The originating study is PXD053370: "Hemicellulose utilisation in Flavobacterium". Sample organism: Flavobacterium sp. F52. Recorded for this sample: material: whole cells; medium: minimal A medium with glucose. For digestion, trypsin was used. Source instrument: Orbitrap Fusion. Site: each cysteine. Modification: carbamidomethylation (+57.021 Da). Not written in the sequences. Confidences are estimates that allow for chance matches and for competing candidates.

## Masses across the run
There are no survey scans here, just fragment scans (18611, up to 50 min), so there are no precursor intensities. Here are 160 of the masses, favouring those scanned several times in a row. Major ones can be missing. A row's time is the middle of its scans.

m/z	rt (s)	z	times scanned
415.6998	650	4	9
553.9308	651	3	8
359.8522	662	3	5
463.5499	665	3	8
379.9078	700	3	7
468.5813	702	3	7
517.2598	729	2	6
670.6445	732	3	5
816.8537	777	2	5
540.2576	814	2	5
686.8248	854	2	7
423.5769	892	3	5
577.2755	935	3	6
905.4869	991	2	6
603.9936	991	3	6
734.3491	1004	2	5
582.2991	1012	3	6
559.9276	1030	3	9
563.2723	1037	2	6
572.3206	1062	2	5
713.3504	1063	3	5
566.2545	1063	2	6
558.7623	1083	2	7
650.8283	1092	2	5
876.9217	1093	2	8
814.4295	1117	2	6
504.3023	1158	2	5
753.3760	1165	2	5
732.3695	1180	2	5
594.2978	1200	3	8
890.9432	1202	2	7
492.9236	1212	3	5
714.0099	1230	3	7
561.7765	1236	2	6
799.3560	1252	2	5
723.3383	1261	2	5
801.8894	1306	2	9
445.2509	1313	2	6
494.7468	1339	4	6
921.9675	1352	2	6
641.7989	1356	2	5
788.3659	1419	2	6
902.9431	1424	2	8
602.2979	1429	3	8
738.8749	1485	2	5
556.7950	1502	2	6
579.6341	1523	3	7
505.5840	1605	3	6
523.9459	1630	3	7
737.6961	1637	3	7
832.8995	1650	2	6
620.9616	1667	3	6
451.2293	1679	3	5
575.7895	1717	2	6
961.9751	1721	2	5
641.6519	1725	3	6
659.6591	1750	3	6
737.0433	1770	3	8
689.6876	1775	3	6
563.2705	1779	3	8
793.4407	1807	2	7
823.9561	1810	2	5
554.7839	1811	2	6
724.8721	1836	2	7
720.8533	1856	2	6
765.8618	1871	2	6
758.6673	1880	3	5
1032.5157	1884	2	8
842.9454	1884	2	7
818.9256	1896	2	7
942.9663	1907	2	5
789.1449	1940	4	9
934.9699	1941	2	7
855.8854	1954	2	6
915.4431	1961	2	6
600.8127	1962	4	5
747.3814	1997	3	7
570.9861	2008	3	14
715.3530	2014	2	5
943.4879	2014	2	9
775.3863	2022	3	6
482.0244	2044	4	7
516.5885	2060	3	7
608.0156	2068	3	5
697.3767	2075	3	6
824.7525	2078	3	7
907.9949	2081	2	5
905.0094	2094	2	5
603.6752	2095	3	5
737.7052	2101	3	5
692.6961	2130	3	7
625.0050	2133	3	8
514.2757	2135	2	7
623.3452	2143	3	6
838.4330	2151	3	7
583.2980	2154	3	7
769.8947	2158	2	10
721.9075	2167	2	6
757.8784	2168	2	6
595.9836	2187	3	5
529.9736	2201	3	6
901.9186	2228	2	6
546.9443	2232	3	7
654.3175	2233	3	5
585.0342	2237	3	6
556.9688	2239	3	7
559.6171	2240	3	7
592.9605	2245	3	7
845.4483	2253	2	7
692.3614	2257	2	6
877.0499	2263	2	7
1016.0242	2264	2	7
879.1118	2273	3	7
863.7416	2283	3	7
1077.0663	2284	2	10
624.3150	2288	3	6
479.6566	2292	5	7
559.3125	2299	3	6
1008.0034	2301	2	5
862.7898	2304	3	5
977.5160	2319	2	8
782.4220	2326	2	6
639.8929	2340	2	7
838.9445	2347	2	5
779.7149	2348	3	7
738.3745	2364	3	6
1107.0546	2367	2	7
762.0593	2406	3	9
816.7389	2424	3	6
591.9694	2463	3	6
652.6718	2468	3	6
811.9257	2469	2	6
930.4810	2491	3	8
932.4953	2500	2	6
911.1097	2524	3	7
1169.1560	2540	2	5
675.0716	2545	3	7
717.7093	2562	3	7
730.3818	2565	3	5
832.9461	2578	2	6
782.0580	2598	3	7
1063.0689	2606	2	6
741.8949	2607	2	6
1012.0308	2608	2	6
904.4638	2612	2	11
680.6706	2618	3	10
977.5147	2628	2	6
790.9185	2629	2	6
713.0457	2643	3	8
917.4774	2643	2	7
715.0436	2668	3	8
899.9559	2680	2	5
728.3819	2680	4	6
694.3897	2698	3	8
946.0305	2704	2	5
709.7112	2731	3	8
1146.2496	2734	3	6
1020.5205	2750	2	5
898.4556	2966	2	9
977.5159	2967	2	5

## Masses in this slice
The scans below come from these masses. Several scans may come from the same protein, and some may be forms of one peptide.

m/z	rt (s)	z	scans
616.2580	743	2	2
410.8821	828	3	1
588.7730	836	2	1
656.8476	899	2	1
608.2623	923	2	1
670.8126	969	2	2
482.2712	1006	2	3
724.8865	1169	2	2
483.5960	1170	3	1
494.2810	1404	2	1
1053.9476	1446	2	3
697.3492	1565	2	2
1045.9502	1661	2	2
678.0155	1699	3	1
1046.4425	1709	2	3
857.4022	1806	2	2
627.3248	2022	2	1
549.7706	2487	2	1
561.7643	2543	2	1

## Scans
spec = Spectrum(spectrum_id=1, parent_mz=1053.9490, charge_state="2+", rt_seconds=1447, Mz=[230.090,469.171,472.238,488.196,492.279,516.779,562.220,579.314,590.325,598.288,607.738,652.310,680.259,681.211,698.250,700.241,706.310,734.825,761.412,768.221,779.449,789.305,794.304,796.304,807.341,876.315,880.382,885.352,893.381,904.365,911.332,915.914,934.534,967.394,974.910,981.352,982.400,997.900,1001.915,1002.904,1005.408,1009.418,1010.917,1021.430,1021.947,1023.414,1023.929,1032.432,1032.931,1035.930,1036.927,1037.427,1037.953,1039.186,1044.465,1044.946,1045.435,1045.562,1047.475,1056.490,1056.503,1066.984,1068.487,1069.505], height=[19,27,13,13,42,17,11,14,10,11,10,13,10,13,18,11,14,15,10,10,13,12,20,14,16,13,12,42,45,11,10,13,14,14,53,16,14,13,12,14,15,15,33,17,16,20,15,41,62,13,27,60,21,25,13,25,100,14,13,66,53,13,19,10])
Match: SAYM(ox)NDLNNGTDDTSPTFK - 90%
Protein: DnaK suppressor protein (yocK, A0A1G5CMW6, Flavobacterium anhuiense)
Peak identities:
| m/z | ion |
|---|---|
| 1045.435 | p-NH3²⁺ |
| 974.910 | y17²⁺ |
| 893.381 | y16²⁺ |
| 492.279 | y4 |
| 1032.432 | b10-CH4SO |
| 469.171 | b4 |
| 1044.946 | p-H2O²⁺ |
| 794.304 | b7-NH3 |
| 1068.487 | y10 |
| 698.250 | b6 |
| 1021.947 | p-CH4SO²⁺ |
| 579.314 | y5 |
| 681.211 | b6-NH3 |
| 1001.915 | y18-NH3²⁺ |

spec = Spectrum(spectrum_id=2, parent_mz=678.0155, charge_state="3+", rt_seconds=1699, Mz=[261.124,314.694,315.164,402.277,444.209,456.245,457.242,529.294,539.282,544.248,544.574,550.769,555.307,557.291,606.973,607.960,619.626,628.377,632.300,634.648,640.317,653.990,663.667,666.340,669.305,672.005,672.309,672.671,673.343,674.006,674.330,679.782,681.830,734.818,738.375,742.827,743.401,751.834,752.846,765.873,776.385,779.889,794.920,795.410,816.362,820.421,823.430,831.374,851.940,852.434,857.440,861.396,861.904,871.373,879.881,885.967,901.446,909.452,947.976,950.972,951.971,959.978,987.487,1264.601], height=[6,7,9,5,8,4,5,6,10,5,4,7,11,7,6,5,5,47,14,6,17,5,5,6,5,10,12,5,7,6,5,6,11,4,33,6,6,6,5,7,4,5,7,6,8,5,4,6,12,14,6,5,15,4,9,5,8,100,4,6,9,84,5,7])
Match: ITN(deam)GGILVYNENDPEVKR - 98%
Protein: UDP-N-acetylmuramate:L-alanyl-gamma-D-glutamyl-meso-diaminopimelate ligase (mpl, A0AAC9D2H4, Flavobacterium anhuiense)
Peak identities:
| m/z | ion |
|---|---|
| 909.452 | y16²⁺ |
| 959.978 | y17²⁺ |
| 628.377 | y5 |
| 738.375 | y12²⁺ |
| 640.317 | y17³⁺ |
| 632.300 | y10²⁺ |
| 852.434 | y15²⁺+i |
| 851.940 | y15²⁺ |
| 681.830 | y11²⁺ |
| 539.282 | b6-H2O |
| 672.005 | p-H2O³⁺ |
| 444.209 | b5 |
| 314.694 | y5²⁺ |
| 794.920 | y13²⁺ |
| 557.291 | b6 |
| 550.769 | y9²⁺ |
| 950.972 | y17-H2O²⁺ |
| 857.440 | y7 |
| 529.294 | a6 |
| 743.401 | y6 |
| 402.277 | y3 |
| 823.430 | y14²⁺ |

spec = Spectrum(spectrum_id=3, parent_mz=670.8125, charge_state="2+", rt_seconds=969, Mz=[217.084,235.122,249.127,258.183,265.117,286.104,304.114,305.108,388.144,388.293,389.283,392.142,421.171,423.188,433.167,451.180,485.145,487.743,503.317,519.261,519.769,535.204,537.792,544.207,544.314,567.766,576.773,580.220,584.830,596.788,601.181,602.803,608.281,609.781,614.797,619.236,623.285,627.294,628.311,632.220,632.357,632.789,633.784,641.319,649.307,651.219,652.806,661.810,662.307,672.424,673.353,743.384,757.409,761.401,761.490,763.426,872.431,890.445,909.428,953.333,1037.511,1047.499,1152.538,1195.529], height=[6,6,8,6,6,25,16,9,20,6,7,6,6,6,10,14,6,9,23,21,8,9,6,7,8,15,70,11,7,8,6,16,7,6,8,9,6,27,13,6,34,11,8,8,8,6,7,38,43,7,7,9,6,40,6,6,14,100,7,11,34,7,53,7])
Match: STDFEEEDIKK - 99%
Protein: Glutamine--tRNA ligase (SAMN02927916_0900, A0ABY0LCD1, Flavobacterium anhuiense)
Peak identities:
| m/z | ion |
|---|---|
| 890.445 | y7 |
| 576.773 | y9²⁺ |
| 1152.538 | y9 |
| 662.307 | p-NH3²⁺ |
| 761.401 | y6 |
| 661.810 | p-H2O²⁺ |
| 1037.511 | y8 |
| 632.357 | y5 |
| 627.294 | y10²⁺ |
| 286.104 | b3-H2O |
| 503.317 | y4 |
| 519.261 | y8²⁺ |
| 304.114 | b3 |
| 567.766 | y9-H2O²⁺ |
| 451.180 | b4 |
| 872.431 | y7-H2O |
| 953.333 | b8 |
| 580.220 | b5 |
| 433.167 | b4-H2O |
| 743.384 | y6-H2O |
| 535.204 | int(FEEE) |
| 388.293 | y3 |
| 258.183 | y2-NH3 |
| 392.142 | int(DFE) |
| 423.188 | a4 |

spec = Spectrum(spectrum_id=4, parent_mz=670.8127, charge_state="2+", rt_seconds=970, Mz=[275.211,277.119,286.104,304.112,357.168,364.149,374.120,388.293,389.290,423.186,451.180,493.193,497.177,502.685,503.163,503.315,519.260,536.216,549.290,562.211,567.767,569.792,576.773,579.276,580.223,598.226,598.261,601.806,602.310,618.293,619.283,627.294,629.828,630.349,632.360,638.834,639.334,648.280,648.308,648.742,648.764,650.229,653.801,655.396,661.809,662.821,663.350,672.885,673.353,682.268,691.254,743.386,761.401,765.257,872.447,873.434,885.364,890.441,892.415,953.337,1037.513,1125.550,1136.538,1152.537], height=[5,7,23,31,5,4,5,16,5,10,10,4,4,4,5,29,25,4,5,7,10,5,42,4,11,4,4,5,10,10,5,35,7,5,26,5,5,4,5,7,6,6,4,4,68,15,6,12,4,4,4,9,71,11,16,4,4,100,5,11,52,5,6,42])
Same precursor as scan 3 and at about the same time. Recurring here: scan 3's y5, y6, y7, y8, y8²⁺, y9, y9²⁺ and y10²⁺.
Match: STDFEEEDIKK - 99%
Protein: Glutamine--tRNA ligase (SAMN02927916_0900, A0ABY0LCD1, Flavobacterium anhuiense)
Peak identities:
| m/z | ion |
|---|---|
| 890.441 | y7 |
| 761.401 | y6 |
| 661.809 | p-H2O²⁺ |
| 1037.513 | y8 |
| 1152.537 | y9 |
| 576.773 | y9²⁺ |
| 627.294 | y10²⁺ |
| 304.112 | b3 |
| 503.315 | y4 |
| 632.360 | y5 |
| 519.260 | y8²⁺ |
| 286.104 | b3-H2O |
| 388.293 | y3 |
| 953.337 | b8 |
| 580.223 | b5 |
| 423.186 | a4 |
| 618.293 | y10-H2O²⁺ |
| 567.767 | y9-H2O²⁺ |
| 451.180 | b4 |
| 743.386 | y6-H2O |
| 277.119 | int(FE) |
| 562.211 | b5-H2O |
| 275.211 | y2 |
| 503.163 | int(EEED) |
| 374.120 | int(EED) |
| 493.193 | int(TDFE) |
| 364.149 | int(TDF) |
| 691.254 | b6-H2O |

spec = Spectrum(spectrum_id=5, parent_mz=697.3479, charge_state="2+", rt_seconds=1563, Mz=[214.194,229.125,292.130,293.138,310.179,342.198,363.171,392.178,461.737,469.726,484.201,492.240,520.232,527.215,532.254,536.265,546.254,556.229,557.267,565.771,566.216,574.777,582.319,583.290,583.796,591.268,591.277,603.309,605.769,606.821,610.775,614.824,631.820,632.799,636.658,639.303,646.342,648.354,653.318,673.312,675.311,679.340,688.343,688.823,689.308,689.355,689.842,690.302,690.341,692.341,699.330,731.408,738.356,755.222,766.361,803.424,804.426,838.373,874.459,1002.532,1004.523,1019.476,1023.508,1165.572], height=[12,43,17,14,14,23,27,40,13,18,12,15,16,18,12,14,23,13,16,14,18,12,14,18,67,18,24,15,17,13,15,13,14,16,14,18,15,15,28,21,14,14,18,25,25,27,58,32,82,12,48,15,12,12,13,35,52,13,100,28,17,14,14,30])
Match: VEYQAISDLNNK - 99%
Protein: Uracil phosphoribosyltransferase (NU08_0639, A0A444W268, Flavobacterium anhuiense)
Peak identities:
| m/z | ion |
|---|---|
| 874.459 | y8 |
| 690.341 | y6 |
| 392.178 | b3 |
| 803.424 | y7 |
| 1165.572 | y10 |
| 1002.532 | y9 |
| 591.277 | b5 |
| 673.312 | y6-NH3 |
| 583.290 | y10²⁺ |
| 688.343 | p-H2O²⁺ |
| 639.303 | y11-NH3²⁺ |
| 520.232 | b4 |
| 492.240 | a4 |
| 603.309 | y5 |
| 574.777 | y10-NH3²⁺ |

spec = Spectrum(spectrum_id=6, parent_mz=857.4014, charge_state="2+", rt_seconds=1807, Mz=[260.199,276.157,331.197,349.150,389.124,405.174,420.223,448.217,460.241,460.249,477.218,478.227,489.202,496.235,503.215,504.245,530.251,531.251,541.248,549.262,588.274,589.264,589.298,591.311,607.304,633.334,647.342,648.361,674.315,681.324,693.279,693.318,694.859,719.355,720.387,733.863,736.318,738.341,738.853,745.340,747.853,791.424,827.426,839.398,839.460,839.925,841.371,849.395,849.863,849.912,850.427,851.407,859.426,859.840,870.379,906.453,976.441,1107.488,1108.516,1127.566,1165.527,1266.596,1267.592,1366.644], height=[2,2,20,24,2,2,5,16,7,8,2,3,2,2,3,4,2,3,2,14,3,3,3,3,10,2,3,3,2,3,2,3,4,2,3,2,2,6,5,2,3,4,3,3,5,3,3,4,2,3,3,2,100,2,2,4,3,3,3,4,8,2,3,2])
Match: GYQVTGSDDAIFEPSK - 99%
Protein: UDP-N-acetylmuramate:L-alanyl-gamma-D-glutamyl-meso-diaminopimelate ligase (mpl, A0AAC9D2H4, Flavobacterium anhuiense)
Peak identities:
| m/z | ion |
|---|---|
| 349.150 | b3 |
| 331.197 | y3 |
| 448.217 | b4 |
| 549.262 | b5 |
| 607.304 | y5 |
| 1165.527 | y11 |
| 460.241 | y4 |
| 738.341 | y14-H2O²⁺ |
| 420.223 | a4 |
| 738.853 | y14-NH3²⁺ |
| 791.424 | y7 |
| 906.453 | y8 |
| 589.264 | b6-NH3 |
| 720.387 | y6 |
| 531.251 | b5-H2O |
| 693.318 | b7 |
| 1107.488 | b11 |
| 589.298 | y5-H2O |
| 1108.516 | y10 |
| 588.274 | b6-H2O |
| 1267.592 | y12+i |
| 674.315 | y13-H2O²⁺ |
| 1266.596 | y12 |

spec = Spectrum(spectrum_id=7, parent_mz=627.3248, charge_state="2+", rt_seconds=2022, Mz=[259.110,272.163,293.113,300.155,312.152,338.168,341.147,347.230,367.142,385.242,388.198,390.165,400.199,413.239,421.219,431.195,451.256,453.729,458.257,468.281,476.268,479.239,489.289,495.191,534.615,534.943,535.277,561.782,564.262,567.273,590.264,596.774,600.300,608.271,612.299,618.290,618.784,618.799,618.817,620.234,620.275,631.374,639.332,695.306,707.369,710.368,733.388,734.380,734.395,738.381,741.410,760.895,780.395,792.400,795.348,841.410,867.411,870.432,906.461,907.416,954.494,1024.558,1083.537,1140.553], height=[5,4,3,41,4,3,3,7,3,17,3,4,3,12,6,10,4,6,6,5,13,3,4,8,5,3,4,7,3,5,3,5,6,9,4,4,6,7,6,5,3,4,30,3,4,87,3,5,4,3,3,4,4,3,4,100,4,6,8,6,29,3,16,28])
Match: IGEIMAYELSK - 99%
Protein: Uracil phosphoribosyltransferase (NU08_0639, A0A444W268, Flavobacterium anhuiense)
Peak identities:
| m/z | ion |
|---|---|
| 841.410 | y7 |
| 710.368 | y6 |
| 300.155 | b3 |
| 639.332 | y5 |
| 954.494 | y8 |
| 1140.553 | y10 |
| 385.242 | a4 |
| 1083.537 | y9 |
| 476.268 | y4 |
| 413.239 | b4 |
| 431.195 | int(GEIM) |
| 495.191 | int(MAYE) |
| 561.782 | y10-H2O²⁺ |
| 347.230 | y3 |
| 618.817 | p-NH3²⁺ |
| 907.416 | b8 |
| 458.257 | y4-H2O |
| 272.163 | a3 |
| 293.113 | int(YE) |

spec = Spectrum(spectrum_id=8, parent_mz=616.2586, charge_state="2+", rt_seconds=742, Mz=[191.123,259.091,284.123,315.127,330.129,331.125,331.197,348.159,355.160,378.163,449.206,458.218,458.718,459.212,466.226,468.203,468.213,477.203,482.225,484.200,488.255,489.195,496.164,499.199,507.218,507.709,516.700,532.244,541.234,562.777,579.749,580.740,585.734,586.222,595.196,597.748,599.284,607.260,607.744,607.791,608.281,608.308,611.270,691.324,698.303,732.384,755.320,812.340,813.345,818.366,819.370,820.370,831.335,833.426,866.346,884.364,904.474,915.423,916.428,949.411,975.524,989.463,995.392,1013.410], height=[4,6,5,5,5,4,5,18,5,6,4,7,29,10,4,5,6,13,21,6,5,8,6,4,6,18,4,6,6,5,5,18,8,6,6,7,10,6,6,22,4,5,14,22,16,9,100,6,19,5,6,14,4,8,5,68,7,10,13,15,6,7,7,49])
Match: AFEEGSETM(ox)SK - 99%
Protein: DnaK suppressor protein (yocK, A0A1G5CMW6, Flavobacterium anhuiense)
Peak identities:
| m/z | ion |
|---|---|
| 755.320 | y7 |
| 884.364 | y8 |
| 1013.410 | y9 |
| 691.324 | y7-CH4SO |
| 482.225 | y4 |
| 580.740 | y10²⁺ |
| 348.159 | b3 |
| 698.303 | y6 |
| 949.411 | y9-CH4SO |
| 820.370 | y8-CH4SO |
| 611.270 | y5 |
| 477.203 | b4 |
| 995.392 | y9-H2O |
| 378.163 | y7²⁺ |
| 259.091 | int(EE) |
| 507.218 | y9²⁺ |
| 607.260 | p-H2O²⁺ |
| 607.744 | p-NH3²⁺ |
| 866.346 | y8-H2O |
| 449.206 | a4 |

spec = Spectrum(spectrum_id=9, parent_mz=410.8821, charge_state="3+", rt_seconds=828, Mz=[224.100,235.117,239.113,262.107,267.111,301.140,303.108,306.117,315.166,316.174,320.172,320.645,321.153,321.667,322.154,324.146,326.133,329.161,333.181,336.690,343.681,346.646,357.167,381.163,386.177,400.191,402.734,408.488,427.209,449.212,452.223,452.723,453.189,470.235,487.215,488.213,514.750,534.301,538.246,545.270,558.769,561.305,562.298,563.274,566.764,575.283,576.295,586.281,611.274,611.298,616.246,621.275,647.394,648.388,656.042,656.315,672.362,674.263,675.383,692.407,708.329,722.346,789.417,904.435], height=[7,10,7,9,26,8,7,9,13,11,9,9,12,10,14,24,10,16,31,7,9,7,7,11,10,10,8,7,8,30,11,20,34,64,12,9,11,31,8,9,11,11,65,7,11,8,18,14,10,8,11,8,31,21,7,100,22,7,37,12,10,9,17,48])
Match: VNIDGGVDKEGK - 90%
Protein: Leucine--tRNA ligase (leuS, A0ABY0M2Y6, Flavobacterium anhuiense)
Peak identities:
| m/z | ion |
|---|---|
| 904.435 | y9 |
| 333.181 | y3 |
| 452.723 | y9²⁺ |
| 576.295 | y5 |
| 789.417 | y8 |
| 315.166 | y3-H2O |

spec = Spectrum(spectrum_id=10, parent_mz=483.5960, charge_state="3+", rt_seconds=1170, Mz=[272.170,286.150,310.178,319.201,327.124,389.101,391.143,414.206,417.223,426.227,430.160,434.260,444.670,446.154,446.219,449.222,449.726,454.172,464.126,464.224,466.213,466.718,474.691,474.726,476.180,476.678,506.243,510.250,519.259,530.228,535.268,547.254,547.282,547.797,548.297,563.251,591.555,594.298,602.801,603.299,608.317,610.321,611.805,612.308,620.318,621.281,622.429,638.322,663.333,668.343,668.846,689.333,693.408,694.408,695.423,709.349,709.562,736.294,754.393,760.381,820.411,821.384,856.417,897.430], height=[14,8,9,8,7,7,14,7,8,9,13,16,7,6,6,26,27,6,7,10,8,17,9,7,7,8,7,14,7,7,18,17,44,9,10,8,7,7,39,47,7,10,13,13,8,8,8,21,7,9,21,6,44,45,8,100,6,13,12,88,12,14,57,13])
Match: ILEPVHPNDVSTK - 99%
Protein: Predicted O-methyltransferase YrrM (SAMN02927916_4471, A0ABY0M3P2, Flavobacterium anhuiense)
Peak identities:
| m/z | ion |
|---|---|
| 760.381 | y7 |
| 603.299 | y11-NH3²⁺ |
| 547.282 | y10²⁺ |
| 602.801 | y11-H2O²⁺ |
| 449.726 | y8²⁺+i |
| 449.222 | y8²⁺ |
| 434.260 | y4 |
| 612.308 | y11²⁺+i |
| 611.805 | y11²⁺ |
| 897.430 | y8 |
| 668.343 | y12²⁺ |
| 663.333 | y6 |

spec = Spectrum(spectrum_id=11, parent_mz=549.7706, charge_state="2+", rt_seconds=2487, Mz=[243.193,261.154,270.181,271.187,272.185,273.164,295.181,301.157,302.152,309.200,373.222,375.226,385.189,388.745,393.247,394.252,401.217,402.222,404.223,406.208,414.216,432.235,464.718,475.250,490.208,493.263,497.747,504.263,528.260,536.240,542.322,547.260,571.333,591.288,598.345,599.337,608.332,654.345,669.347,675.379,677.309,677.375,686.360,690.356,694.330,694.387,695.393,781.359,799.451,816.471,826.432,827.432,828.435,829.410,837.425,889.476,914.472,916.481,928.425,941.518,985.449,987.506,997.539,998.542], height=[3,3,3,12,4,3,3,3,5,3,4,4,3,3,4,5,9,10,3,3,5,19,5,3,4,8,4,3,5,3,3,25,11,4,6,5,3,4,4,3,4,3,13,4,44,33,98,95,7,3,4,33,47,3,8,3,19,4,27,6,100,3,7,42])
Match: IGFSFDWAR - 99%
Protein: Leucine--tRNA ligase (leuS, A0ABY0M2Y6, Flavobacterium anhuiense)
Peak identities:
| m/z | ion |
|---|---|
| 985.449 | y8 |
| 781.359 | y6 |
| 694.330 | y5 |
| 928.425 | y7 |
| 547.260 | y4 |
| 432.235 | y3 |
| 464.718 | y7²⁺ |
Further peaks fit a co-eluting peptide: AIDLDWIPR [z=2] - y4 571.333, y5 686.360, b7 827.432, y7 914.472

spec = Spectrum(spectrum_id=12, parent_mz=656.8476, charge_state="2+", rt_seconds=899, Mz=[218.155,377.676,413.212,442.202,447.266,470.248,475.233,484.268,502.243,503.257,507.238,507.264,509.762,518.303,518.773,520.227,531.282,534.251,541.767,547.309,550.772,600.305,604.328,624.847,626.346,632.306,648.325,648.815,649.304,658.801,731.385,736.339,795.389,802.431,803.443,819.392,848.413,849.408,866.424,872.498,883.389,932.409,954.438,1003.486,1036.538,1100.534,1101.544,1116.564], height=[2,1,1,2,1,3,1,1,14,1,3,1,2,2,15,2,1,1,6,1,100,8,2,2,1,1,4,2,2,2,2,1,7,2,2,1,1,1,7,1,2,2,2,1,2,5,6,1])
Match: IVPHATM(ox)SIEAK - 65% / LVPHATM(ox)SIEAK - 30%
The I/L forms fit the peaks equally well.
Protein: DnaK suppressor protein (yocK, A0A1G5CMW6, Flavobacterium anhuiense)
Peak identities, taking the likeliest candidate:
| m/z | ion |
|---|---|
| 550.772 | y10²⁺ |
| 518.773 | y10-CH4SO²⁺ |
| 502.243 | y9²⁺ |
| 600.305 | y11²⁺ |
| 866.424 | y8 |
| 795.389 | y7 |
| 541.767 | y10-H2O²⁺ |
| 1101.544 | y10+i |
| 1100.534 | y10 |
| 648.325 | p-NH3²⁺ |
| 470.248 | y9-CH4SO²⁺ |
| 624.847 | p-CH4SO²⁺ |
| 802.431 | y8-CH4SO |
| 518.303 | b5 |
| 731.385 | y7-CH4SO |
| 1036.538 | y10-CH4SO |
| 1003.486 | y9 |
| 547.309 | y5 |
| 447.266 | b4 |
| 849.408 | y8-NH3 |
| 848.413 | y8-H2O |

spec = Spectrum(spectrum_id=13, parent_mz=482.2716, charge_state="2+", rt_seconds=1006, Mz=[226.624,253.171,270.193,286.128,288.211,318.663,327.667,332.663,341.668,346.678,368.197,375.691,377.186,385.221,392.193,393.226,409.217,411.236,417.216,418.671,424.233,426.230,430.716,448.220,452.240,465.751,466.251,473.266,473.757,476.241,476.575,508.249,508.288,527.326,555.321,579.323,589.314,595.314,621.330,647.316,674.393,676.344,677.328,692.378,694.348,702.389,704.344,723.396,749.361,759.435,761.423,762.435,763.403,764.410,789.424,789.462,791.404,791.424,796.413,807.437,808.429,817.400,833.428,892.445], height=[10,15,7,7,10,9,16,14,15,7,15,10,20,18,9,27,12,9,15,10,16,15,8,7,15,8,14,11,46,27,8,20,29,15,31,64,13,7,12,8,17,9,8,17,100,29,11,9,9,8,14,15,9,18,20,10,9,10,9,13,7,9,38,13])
Match: LRDAVFSR - 99%
Protein: Leucine--tRNA ligase (leuS, A0ABY0M2Y6, Flavobacterium anhuiense)
Peak identities:
| m/z | ion |
|---|---|
| 694.348 | y6 |
| 579.323 | y5 |
| 473.757 | p-NH3²⁺ |
| 833.428 | y7-NH3 |
| 555.321 | b5 |
| 508.288 | y4 |
| 702.389 | b6 |
| 789.424 | b7 |
| 385.221 | b3 |
| 674.393 | a6 |
| 417.216 | y7-NH3²⁺ |
| 368.197 | b3-NH3 |
| 527.326 | a5 |
| 761.423 | a7 |
| 409.217 | y3 |
| 473.266 | p-H2O²⁺ |
| 392.193 | y3-NH3 |
| 676.344 | y6-H2O |
| 677.328 | y6-NH3 |
| 270.193 | b2 |

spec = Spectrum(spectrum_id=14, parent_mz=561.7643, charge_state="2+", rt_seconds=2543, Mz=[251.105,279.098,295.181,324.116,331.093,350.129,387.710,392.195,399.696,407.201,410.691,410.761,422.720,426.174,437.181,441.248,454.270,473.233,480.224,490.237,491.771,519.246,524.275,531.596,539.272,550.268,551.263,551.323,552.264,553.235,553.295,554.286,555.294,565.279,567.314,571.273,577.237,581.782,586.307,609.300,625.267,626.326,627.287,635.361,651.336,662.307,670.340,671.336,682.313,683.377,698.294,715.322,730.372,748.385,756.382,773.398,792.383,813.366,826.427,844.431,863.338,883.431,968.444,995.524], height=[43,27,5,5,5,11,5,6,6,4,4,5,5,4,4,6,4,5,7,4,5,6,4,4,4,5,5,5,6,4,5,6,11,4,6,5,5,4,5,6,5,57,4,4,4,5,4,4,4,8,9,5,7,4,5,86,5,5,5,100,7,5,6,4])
Match: DYAFANFFK - 99%
Protein: Leucine--tRNA ligase (leuS, A0ABY0M2Y6, Flavobacterium anhuiense)
Peak identities:
| m/z | ion |
|---|---|
| 844.431 | y7 |
| 773.398 | y6 |
| 626.326 | y5 |
| 251.105 | a2 |
| 279.098 | b2 |
| 350.129 | b3 |
| 555.294 | y4 |
| 480.224 | int(FANF) |
| 609.300 | y5-NH3 |
| 441.248 | y3 |
| 422.720 | y7²⁺ |
| 756.382 | y6-NH3 |

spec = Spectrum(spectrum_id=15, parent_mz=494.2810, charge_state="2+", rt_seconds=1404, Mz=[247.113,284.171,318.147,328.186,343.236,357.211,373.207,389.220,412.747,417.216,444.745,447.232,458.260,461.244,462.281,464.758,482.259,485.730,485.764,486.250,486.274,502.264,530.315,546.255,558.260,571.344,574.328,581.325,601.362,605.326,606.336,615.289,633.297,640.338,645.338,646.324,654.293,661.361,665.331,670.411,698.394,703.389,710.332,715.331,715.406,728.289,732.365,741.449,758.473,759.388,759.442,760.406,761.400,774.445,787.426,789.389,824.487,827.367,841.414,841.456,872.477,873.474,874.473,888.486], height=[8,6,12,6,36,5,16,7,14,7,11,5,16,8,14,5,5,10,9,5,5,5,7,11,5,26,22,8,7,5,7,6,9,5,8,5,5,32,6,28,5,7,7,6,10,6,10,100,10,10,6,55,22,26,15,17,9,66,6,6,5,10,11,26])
Match: VM(ox)AVLDPVK - 99%
Protein: Glutamine--tRNA ligase (SAMN02927916_0900, A0ABY0LCD1, Flavobacterium anhuiense)
Peak identities:
| m/z | ion |
|---|---|
| 741.449 | y7 |
| 343.236 | y3 |
| 670.411 | y6 |
| 888.486 | y8 |
| 571.344 | y5 |
| 458.260 | y4 |
| 462.281 | p-CH4SO²⁺ |
| 412.747 | y8-CH4SO²⁺ |
| 318.147 | b3 |
| 444.745 | y8²⁺ |
| 485.764 | p-NH3²⁺ |
| 824.487 | y8-CH4SO |
| 581.325 | b6-CH4SO |
| 247.113 | b2 |
| 389.220 | a4 |
| 417.216 | b4 |
| 328.186 | int(VLD) |
| 841.456 | b8 |

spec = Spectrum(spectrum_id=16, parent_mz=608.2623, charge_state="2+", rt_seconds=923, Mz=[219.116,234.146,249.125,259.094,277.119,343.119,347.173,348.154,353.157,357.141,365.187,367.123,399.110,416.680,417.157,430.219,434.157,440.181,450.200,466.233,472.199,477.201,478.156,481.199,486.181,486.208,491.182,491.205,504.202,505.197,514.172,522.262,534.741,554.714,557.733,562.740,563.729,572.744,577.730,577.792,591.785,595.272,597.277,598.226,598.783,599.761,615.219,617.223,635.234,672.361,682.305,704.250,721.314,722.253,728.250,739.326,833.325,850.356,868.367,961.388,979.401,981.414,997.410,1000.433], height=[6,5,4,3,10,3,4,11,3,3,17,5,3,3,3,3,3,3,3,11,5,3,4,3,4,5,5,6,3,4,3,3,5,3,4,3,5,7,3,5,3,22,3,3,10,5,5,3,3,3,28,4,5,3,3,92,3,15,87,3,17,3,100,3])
Against scan 8, this peptide measures about 15.99 Da lighter. Shared peaks include scan 8's b3 and b4. Shifted by that mass: that scan's y4 to 466.233, y5 to 595.272, y6 to 682.305, y7 to 739.326, y8 to 868.367.
Match: AFEEGSETMSK - 99%
Protein: DnaK suppressor protein (yocK, A0A1G5CMW6, Flavobacterium anhuiense)
Peak identities:
| m/z | ion |
|---|---|
| 997.410 | y9 |
| 739.326 | y7 |
| 868.367 | y8 |
| 682.305 | y6 |
| 595.272 | y5 |
| 365.187 | y3 |
| 979.401 | y9-H2O |
| 850.356 | y8-H2O |
| 466.233 | y4 |
| 348.154 | b3 |
| 277.119 | int(FE) |
| 572.744 | y10²⁺ |
| 219.116 | b2 |
| 721.314 | y7-H2O |
| 234.146 | y2 |
| 563.729 | y10-H2O²⁺ |
| 347.173 | y3-H2O |
| 249.125 | int(FE-CO) |
| 477.201 | b4 |
| 833.325 | b8-H2O |
| 259.094 | int(EE) |

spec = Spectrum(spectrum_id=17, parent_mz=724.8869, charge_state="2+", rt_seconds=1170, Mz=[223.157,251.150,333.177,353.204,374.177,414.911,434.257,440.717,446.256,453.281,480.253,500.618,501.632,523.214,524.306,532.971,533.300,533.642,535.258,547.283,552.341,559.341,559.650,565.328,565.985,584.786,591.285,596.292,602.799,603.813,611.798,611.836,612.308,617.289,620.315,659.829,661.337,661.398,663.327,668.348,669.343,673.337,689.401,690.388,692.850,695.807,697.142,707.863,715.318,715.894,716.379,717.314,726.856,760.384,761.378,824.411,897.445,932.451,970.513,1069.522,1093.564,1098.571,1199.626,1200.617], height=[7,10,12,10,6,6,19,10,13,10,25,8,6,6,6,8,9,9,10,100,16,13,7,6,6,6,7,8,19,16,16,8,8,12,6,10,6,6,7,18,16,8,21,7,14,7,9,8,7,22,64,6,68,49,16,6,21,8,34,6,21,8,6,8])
Same neutral mass as scan 10, in a different charge state and at about the same time. Recurring here: scan 10's y4, y6, y7, y8, y10²⁺, y11²⁺ and y12²⁺.
Match: ILEPVHPNDVSTK - 99%
Protein: Predicted O-methyltransferase YrrM (SAMN02927916_4471, A0ABY0M3P2, Flavobacterium anhuiense)
Peak identities:
| m/z | ion |
|---|---|
| 547.283 | y10²⁺ |
| 716.379 | p-NH3²⁺ |
| 760.384 | y7 |
| 715.894 | p-H2O²⁺ |
| 689.401 | b6 |
| 897.445 | y8 |
| 1093.564 | y10 |
| 602.799 | y11-H2O²⁺ |
| 434.257 | y4 |
| 668.348 | y12²⁺ |
| 552.341 | b5 |
| 611.798 | y11²⁺ |
| 440.717 | y8-NH3²⁺ |
| 659.829 | y12-NH3²⁺ |
| 663.327 | y6 |
Further peaks fit a co-eluting peptide: LHTQPGEQLIADK [z=2] - b2 251.150, y3 333.177, b4 480.253, y5 559.341, y11 1199.626

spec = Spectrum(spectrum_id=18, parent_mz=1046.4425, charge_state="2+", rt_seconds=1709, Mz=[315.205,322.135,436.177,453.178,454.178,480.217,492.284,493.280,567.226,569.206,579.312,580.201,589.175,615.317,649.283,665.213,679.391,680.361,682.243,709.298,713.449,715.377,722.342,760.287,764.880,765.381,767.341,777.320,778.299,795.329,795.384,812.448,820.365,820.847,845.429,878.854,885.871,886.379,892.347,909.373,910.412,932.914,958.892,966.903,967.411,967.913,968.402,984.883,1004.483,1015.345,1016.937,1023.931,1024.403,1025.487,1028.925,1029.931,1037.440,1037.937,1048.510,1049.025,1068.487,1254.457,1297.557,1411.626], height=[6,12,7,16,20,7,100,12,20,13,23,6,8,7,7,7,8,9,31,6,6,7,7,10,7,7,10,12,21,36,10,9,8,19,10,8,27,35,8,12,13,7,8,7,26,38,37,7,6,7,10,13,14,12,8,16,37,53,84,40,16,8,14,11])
Relative to scan 1, the neutral mass is about 15.01 Da lighter. Shared peaks include scan 1's y4, y5 and y10. Moved by the same mass, divided by the ion's charge: scan 1's y16²⁺ to 885.871, y17²⁺ to 967.411.
Match: SAYMNDLNN(deam)GTDDTSPTFK - 99%
Protein: DnaK suppressor protein (yocK, A0A1G5CMW6, Flavobacterium anhuiense)
Peak identities:
| m/z | ion |
|---|---|
| 492.284 | y4 |
| 1037.937 | p-NH3²⁺ |
| 967.913 | y17²⁺+i |
| 1037.440 | p-H2O²⁺ |
| 795.329 | b7 |
| 886.379 | y16²⁺+i |
| 682.243 | b6 |
| 885.871 | y16²⁺ |
| 967.411 | y17²⁺ |
| 579.312 | y5 |
| 778.299 | b7-NH3 |
| 567.226 | b5 |
| 453.178 | b4 |
| 1068.487 | y10 |
| 1024.403 | b9 |
| 1297.557 | y12 |
| 910.412 | y8 |
| 777.320 | b7-H2O |
| 909.373 | b8 |
| 322.135 | b3 |
| 795.384 | y7 |
| 767.341 | a7 |
| 680.361 | y6 |
| 820.365 | y15²⁺ |
| 958.892 | y17-NH3²⁺ |
| 892.347 | b8-NH3 |
| 665.213 | b6-NH3 |
| 649.283 | y12²⁺ |

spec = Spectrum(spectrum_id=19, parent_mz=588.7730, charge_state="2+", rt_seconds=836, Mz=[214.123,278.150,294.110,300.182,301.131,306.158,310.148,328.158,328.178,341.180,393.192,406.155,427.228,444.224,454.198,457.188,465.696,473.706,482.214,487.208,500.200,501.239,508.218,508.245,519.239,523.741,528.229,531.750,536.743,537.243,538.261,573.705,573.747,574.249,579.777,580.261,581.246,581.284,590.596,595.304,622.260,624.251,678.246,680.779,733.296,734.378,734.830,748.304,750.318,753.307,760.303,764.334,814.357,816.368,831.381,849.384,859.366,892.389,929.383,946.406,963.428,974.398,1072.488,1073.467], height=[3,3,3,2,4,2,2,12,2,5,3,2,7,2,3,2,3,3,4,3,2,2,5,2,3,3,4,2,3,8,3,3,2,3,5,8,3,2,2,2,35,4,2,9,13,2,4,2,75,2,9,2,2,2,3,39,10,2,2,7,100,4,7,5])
Match: NVNVQNDSMR - 99%
Protein: Uracil phosphoribosyltransferase (NU08_0639, A0A444W268, Flavobacterium anhuiense)
Peak identities:
| m/z | ion |
|---|---|
| 963.428 | y8 |
| 750.318 | y6 |
| 849.384 | y7 |
| 622.260 | y5 |
| 733.296 | y6-NH3 |
| 328.158 | b3 |
| 580.261 | p-NH3²⁺ |
| 946.406 | y8-NH3 |
| 427.228 | b4 |
| 508.218 | y4 |
| 482.214 | y8²⁺ |
| 538.261 | b5-NH3 |
| 473.706 | y8-NH3²⁺ |
| 393.192 | y3 |
| 831.381 | y7-H2O |
| 310.148 | b3-H2O |
| 306.158 | y2 |
| 531.750 | y9²⁺ |

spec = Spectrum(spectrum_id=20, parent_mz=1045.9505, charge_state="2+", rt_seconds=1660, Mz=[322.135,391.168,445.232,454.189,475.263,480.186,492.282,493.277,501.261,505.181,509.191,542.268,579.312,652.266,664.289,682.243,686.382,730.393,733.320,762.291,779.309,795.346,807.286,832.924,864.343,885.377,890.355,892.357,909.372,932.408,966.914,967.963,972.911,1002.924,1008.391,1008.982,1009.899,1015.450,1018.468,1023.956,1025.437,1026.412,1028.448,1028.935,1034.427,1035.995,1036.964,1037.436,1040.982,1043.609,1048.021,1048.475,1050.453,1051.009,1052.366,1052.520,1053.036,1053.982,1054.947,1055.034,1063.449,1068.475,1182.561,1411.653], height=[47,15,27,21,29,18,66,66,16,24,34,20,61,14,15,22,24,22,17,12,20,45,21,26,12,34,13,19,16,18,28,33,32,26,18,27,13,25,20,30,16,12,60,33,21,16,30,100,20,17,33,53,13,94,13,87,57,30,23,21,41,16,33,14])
Against scan 18, the neutral mass is about 0.98 Da lighter. Shared peaks include scan 18's b3, b6, b7, b8, y4, y5 and y10. Moved by the same mass, divided by the ion's charge: scan 18's y16²⁺ to 885.377, y17²⁺ to 966.914.
Match: SAYMNDLNNGTDDTSPTFK - 90%
Protein: DnaK suppressor protein (yocK, A0A1G5CMW6, Flavobacterium anhuiense)
Peak identities:
| m/z | ion |
|---|---|
| 1037.436 | p-NH3²⁺ |
| 492.282 | y4 |
| 579.312 | y5 |
| 322.135 | b3 |
| 795.346 | b7 |
| 885.377 | y16²⁺ |
| 1036.964 | p-H2O²⁺ |
| 475.263 | y4-NH3 |
| 966.914 | y17²⁺ |
| 682.243 | b6 |
| 892.357 | b8-NH3 |
| 480.186 | int(AYMN) |
| 909.372 | b8 |
| 1068.475 | y10 |
| 1050.453 | y10-H2O |

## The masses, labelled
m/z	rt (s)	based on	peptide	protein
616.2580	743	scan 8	AFEEGSETM(ox)SK	yocK
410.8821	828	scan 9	VNIDGGVDKEGK	leuS
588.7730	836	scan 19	NVNVQNDSMR	Uracil phosphoribosyltransferase (A0A444W268)
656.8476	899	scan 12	IVPHATM(ox)SIEAK (I or L uncertain)	yocK
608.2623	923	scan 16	AFEEGSETMSK	yocK
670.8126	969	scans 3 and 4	STDFEEEDIKK	Glutamine--tRNA ligase (A0ABY0LCD1)
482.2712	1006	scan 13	LRDAVFSR	leuS
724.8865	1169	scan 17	ILEPVHPNDVSTK	Predicted O-methyltransferase YrrM (A0ABY0M3P2)
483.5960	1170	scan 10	ILEPVHPNDVSTK	Predicted O-methyltransferase YrrM (A0ABY0M3P2)
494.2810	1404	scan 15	VM(ox)AVLDPVK	Glutamine--tRNA ligase (A0ABY0LCD1)
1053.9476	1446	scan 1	SAYM(ox)NDLNNGTDDTSPTFK	yocK
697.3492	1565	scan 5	VEYQAISDLNNK	Uracil phosphoribosyltransferase (A0A444W268)
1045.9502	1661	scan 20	SAYMNDLNNGTDDTSPTFK	yocK
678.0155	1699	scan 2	ITN(deam)GGILVYNENDPEVKR	mpl
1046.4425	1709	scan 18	SAYMNDLNN(deam)GTDDTSPTFK	yocK
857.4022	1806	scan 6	GYQVTGSDDAIFEPSK	mpl
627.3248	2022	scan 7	IGEIMAYELSK	Uracil phosphoribosyltransferase (A0A444W268)
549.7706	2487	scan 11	IGFSFDWAR	leuS
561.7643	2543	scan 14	DYAFANFFK	leuS

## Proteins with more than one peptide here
- Scans 1, 8, 12, 16, 18 and 20: 3 peptides of DnaK suppressor protein (yocK, A0A1G5CMW6, Flavobacterium anhuiense). These scans cover residues 36-65 and 111-122 of its 126 residues.
- Scans 2 and 6: 2 peptides of UDP-N-acetylmuramate:L-alanyl-gamma-D-glutamyl-meso-diaminopimelate ligase (mpl, A0AAC9D2H4, Flavobacterium anhuiense). These scans cover residues 24-39 and 212-229 of its 451 residues.
- Scans 3, 4 and 15: 2 peptides of Glutamine--tRNA ligase (SAMN02927916_0900, A0ABY0LCD1, Flavobacterium anhuiense). These scans cover residues 344-352 and 633-643 of its 705 residues.
- Scans 5, 7 and 19: 3 peptides of Uracil phosphoribosyltransferase (NU08_0639, A0A444W268, Flavobacterium anhuiense). These scans cover residues 22-31, 39-49 and 119-130 of its 217 residues.
- Scans 9, 11, 13 and 14: 4 peptides of Leucine--tRNA ligase (leuS, A0ABY0M2Y6, Flavobacterium anhuiense). These scans cover residues 102-113, 125-133, 414-422 and 488-495 of its 954 residues.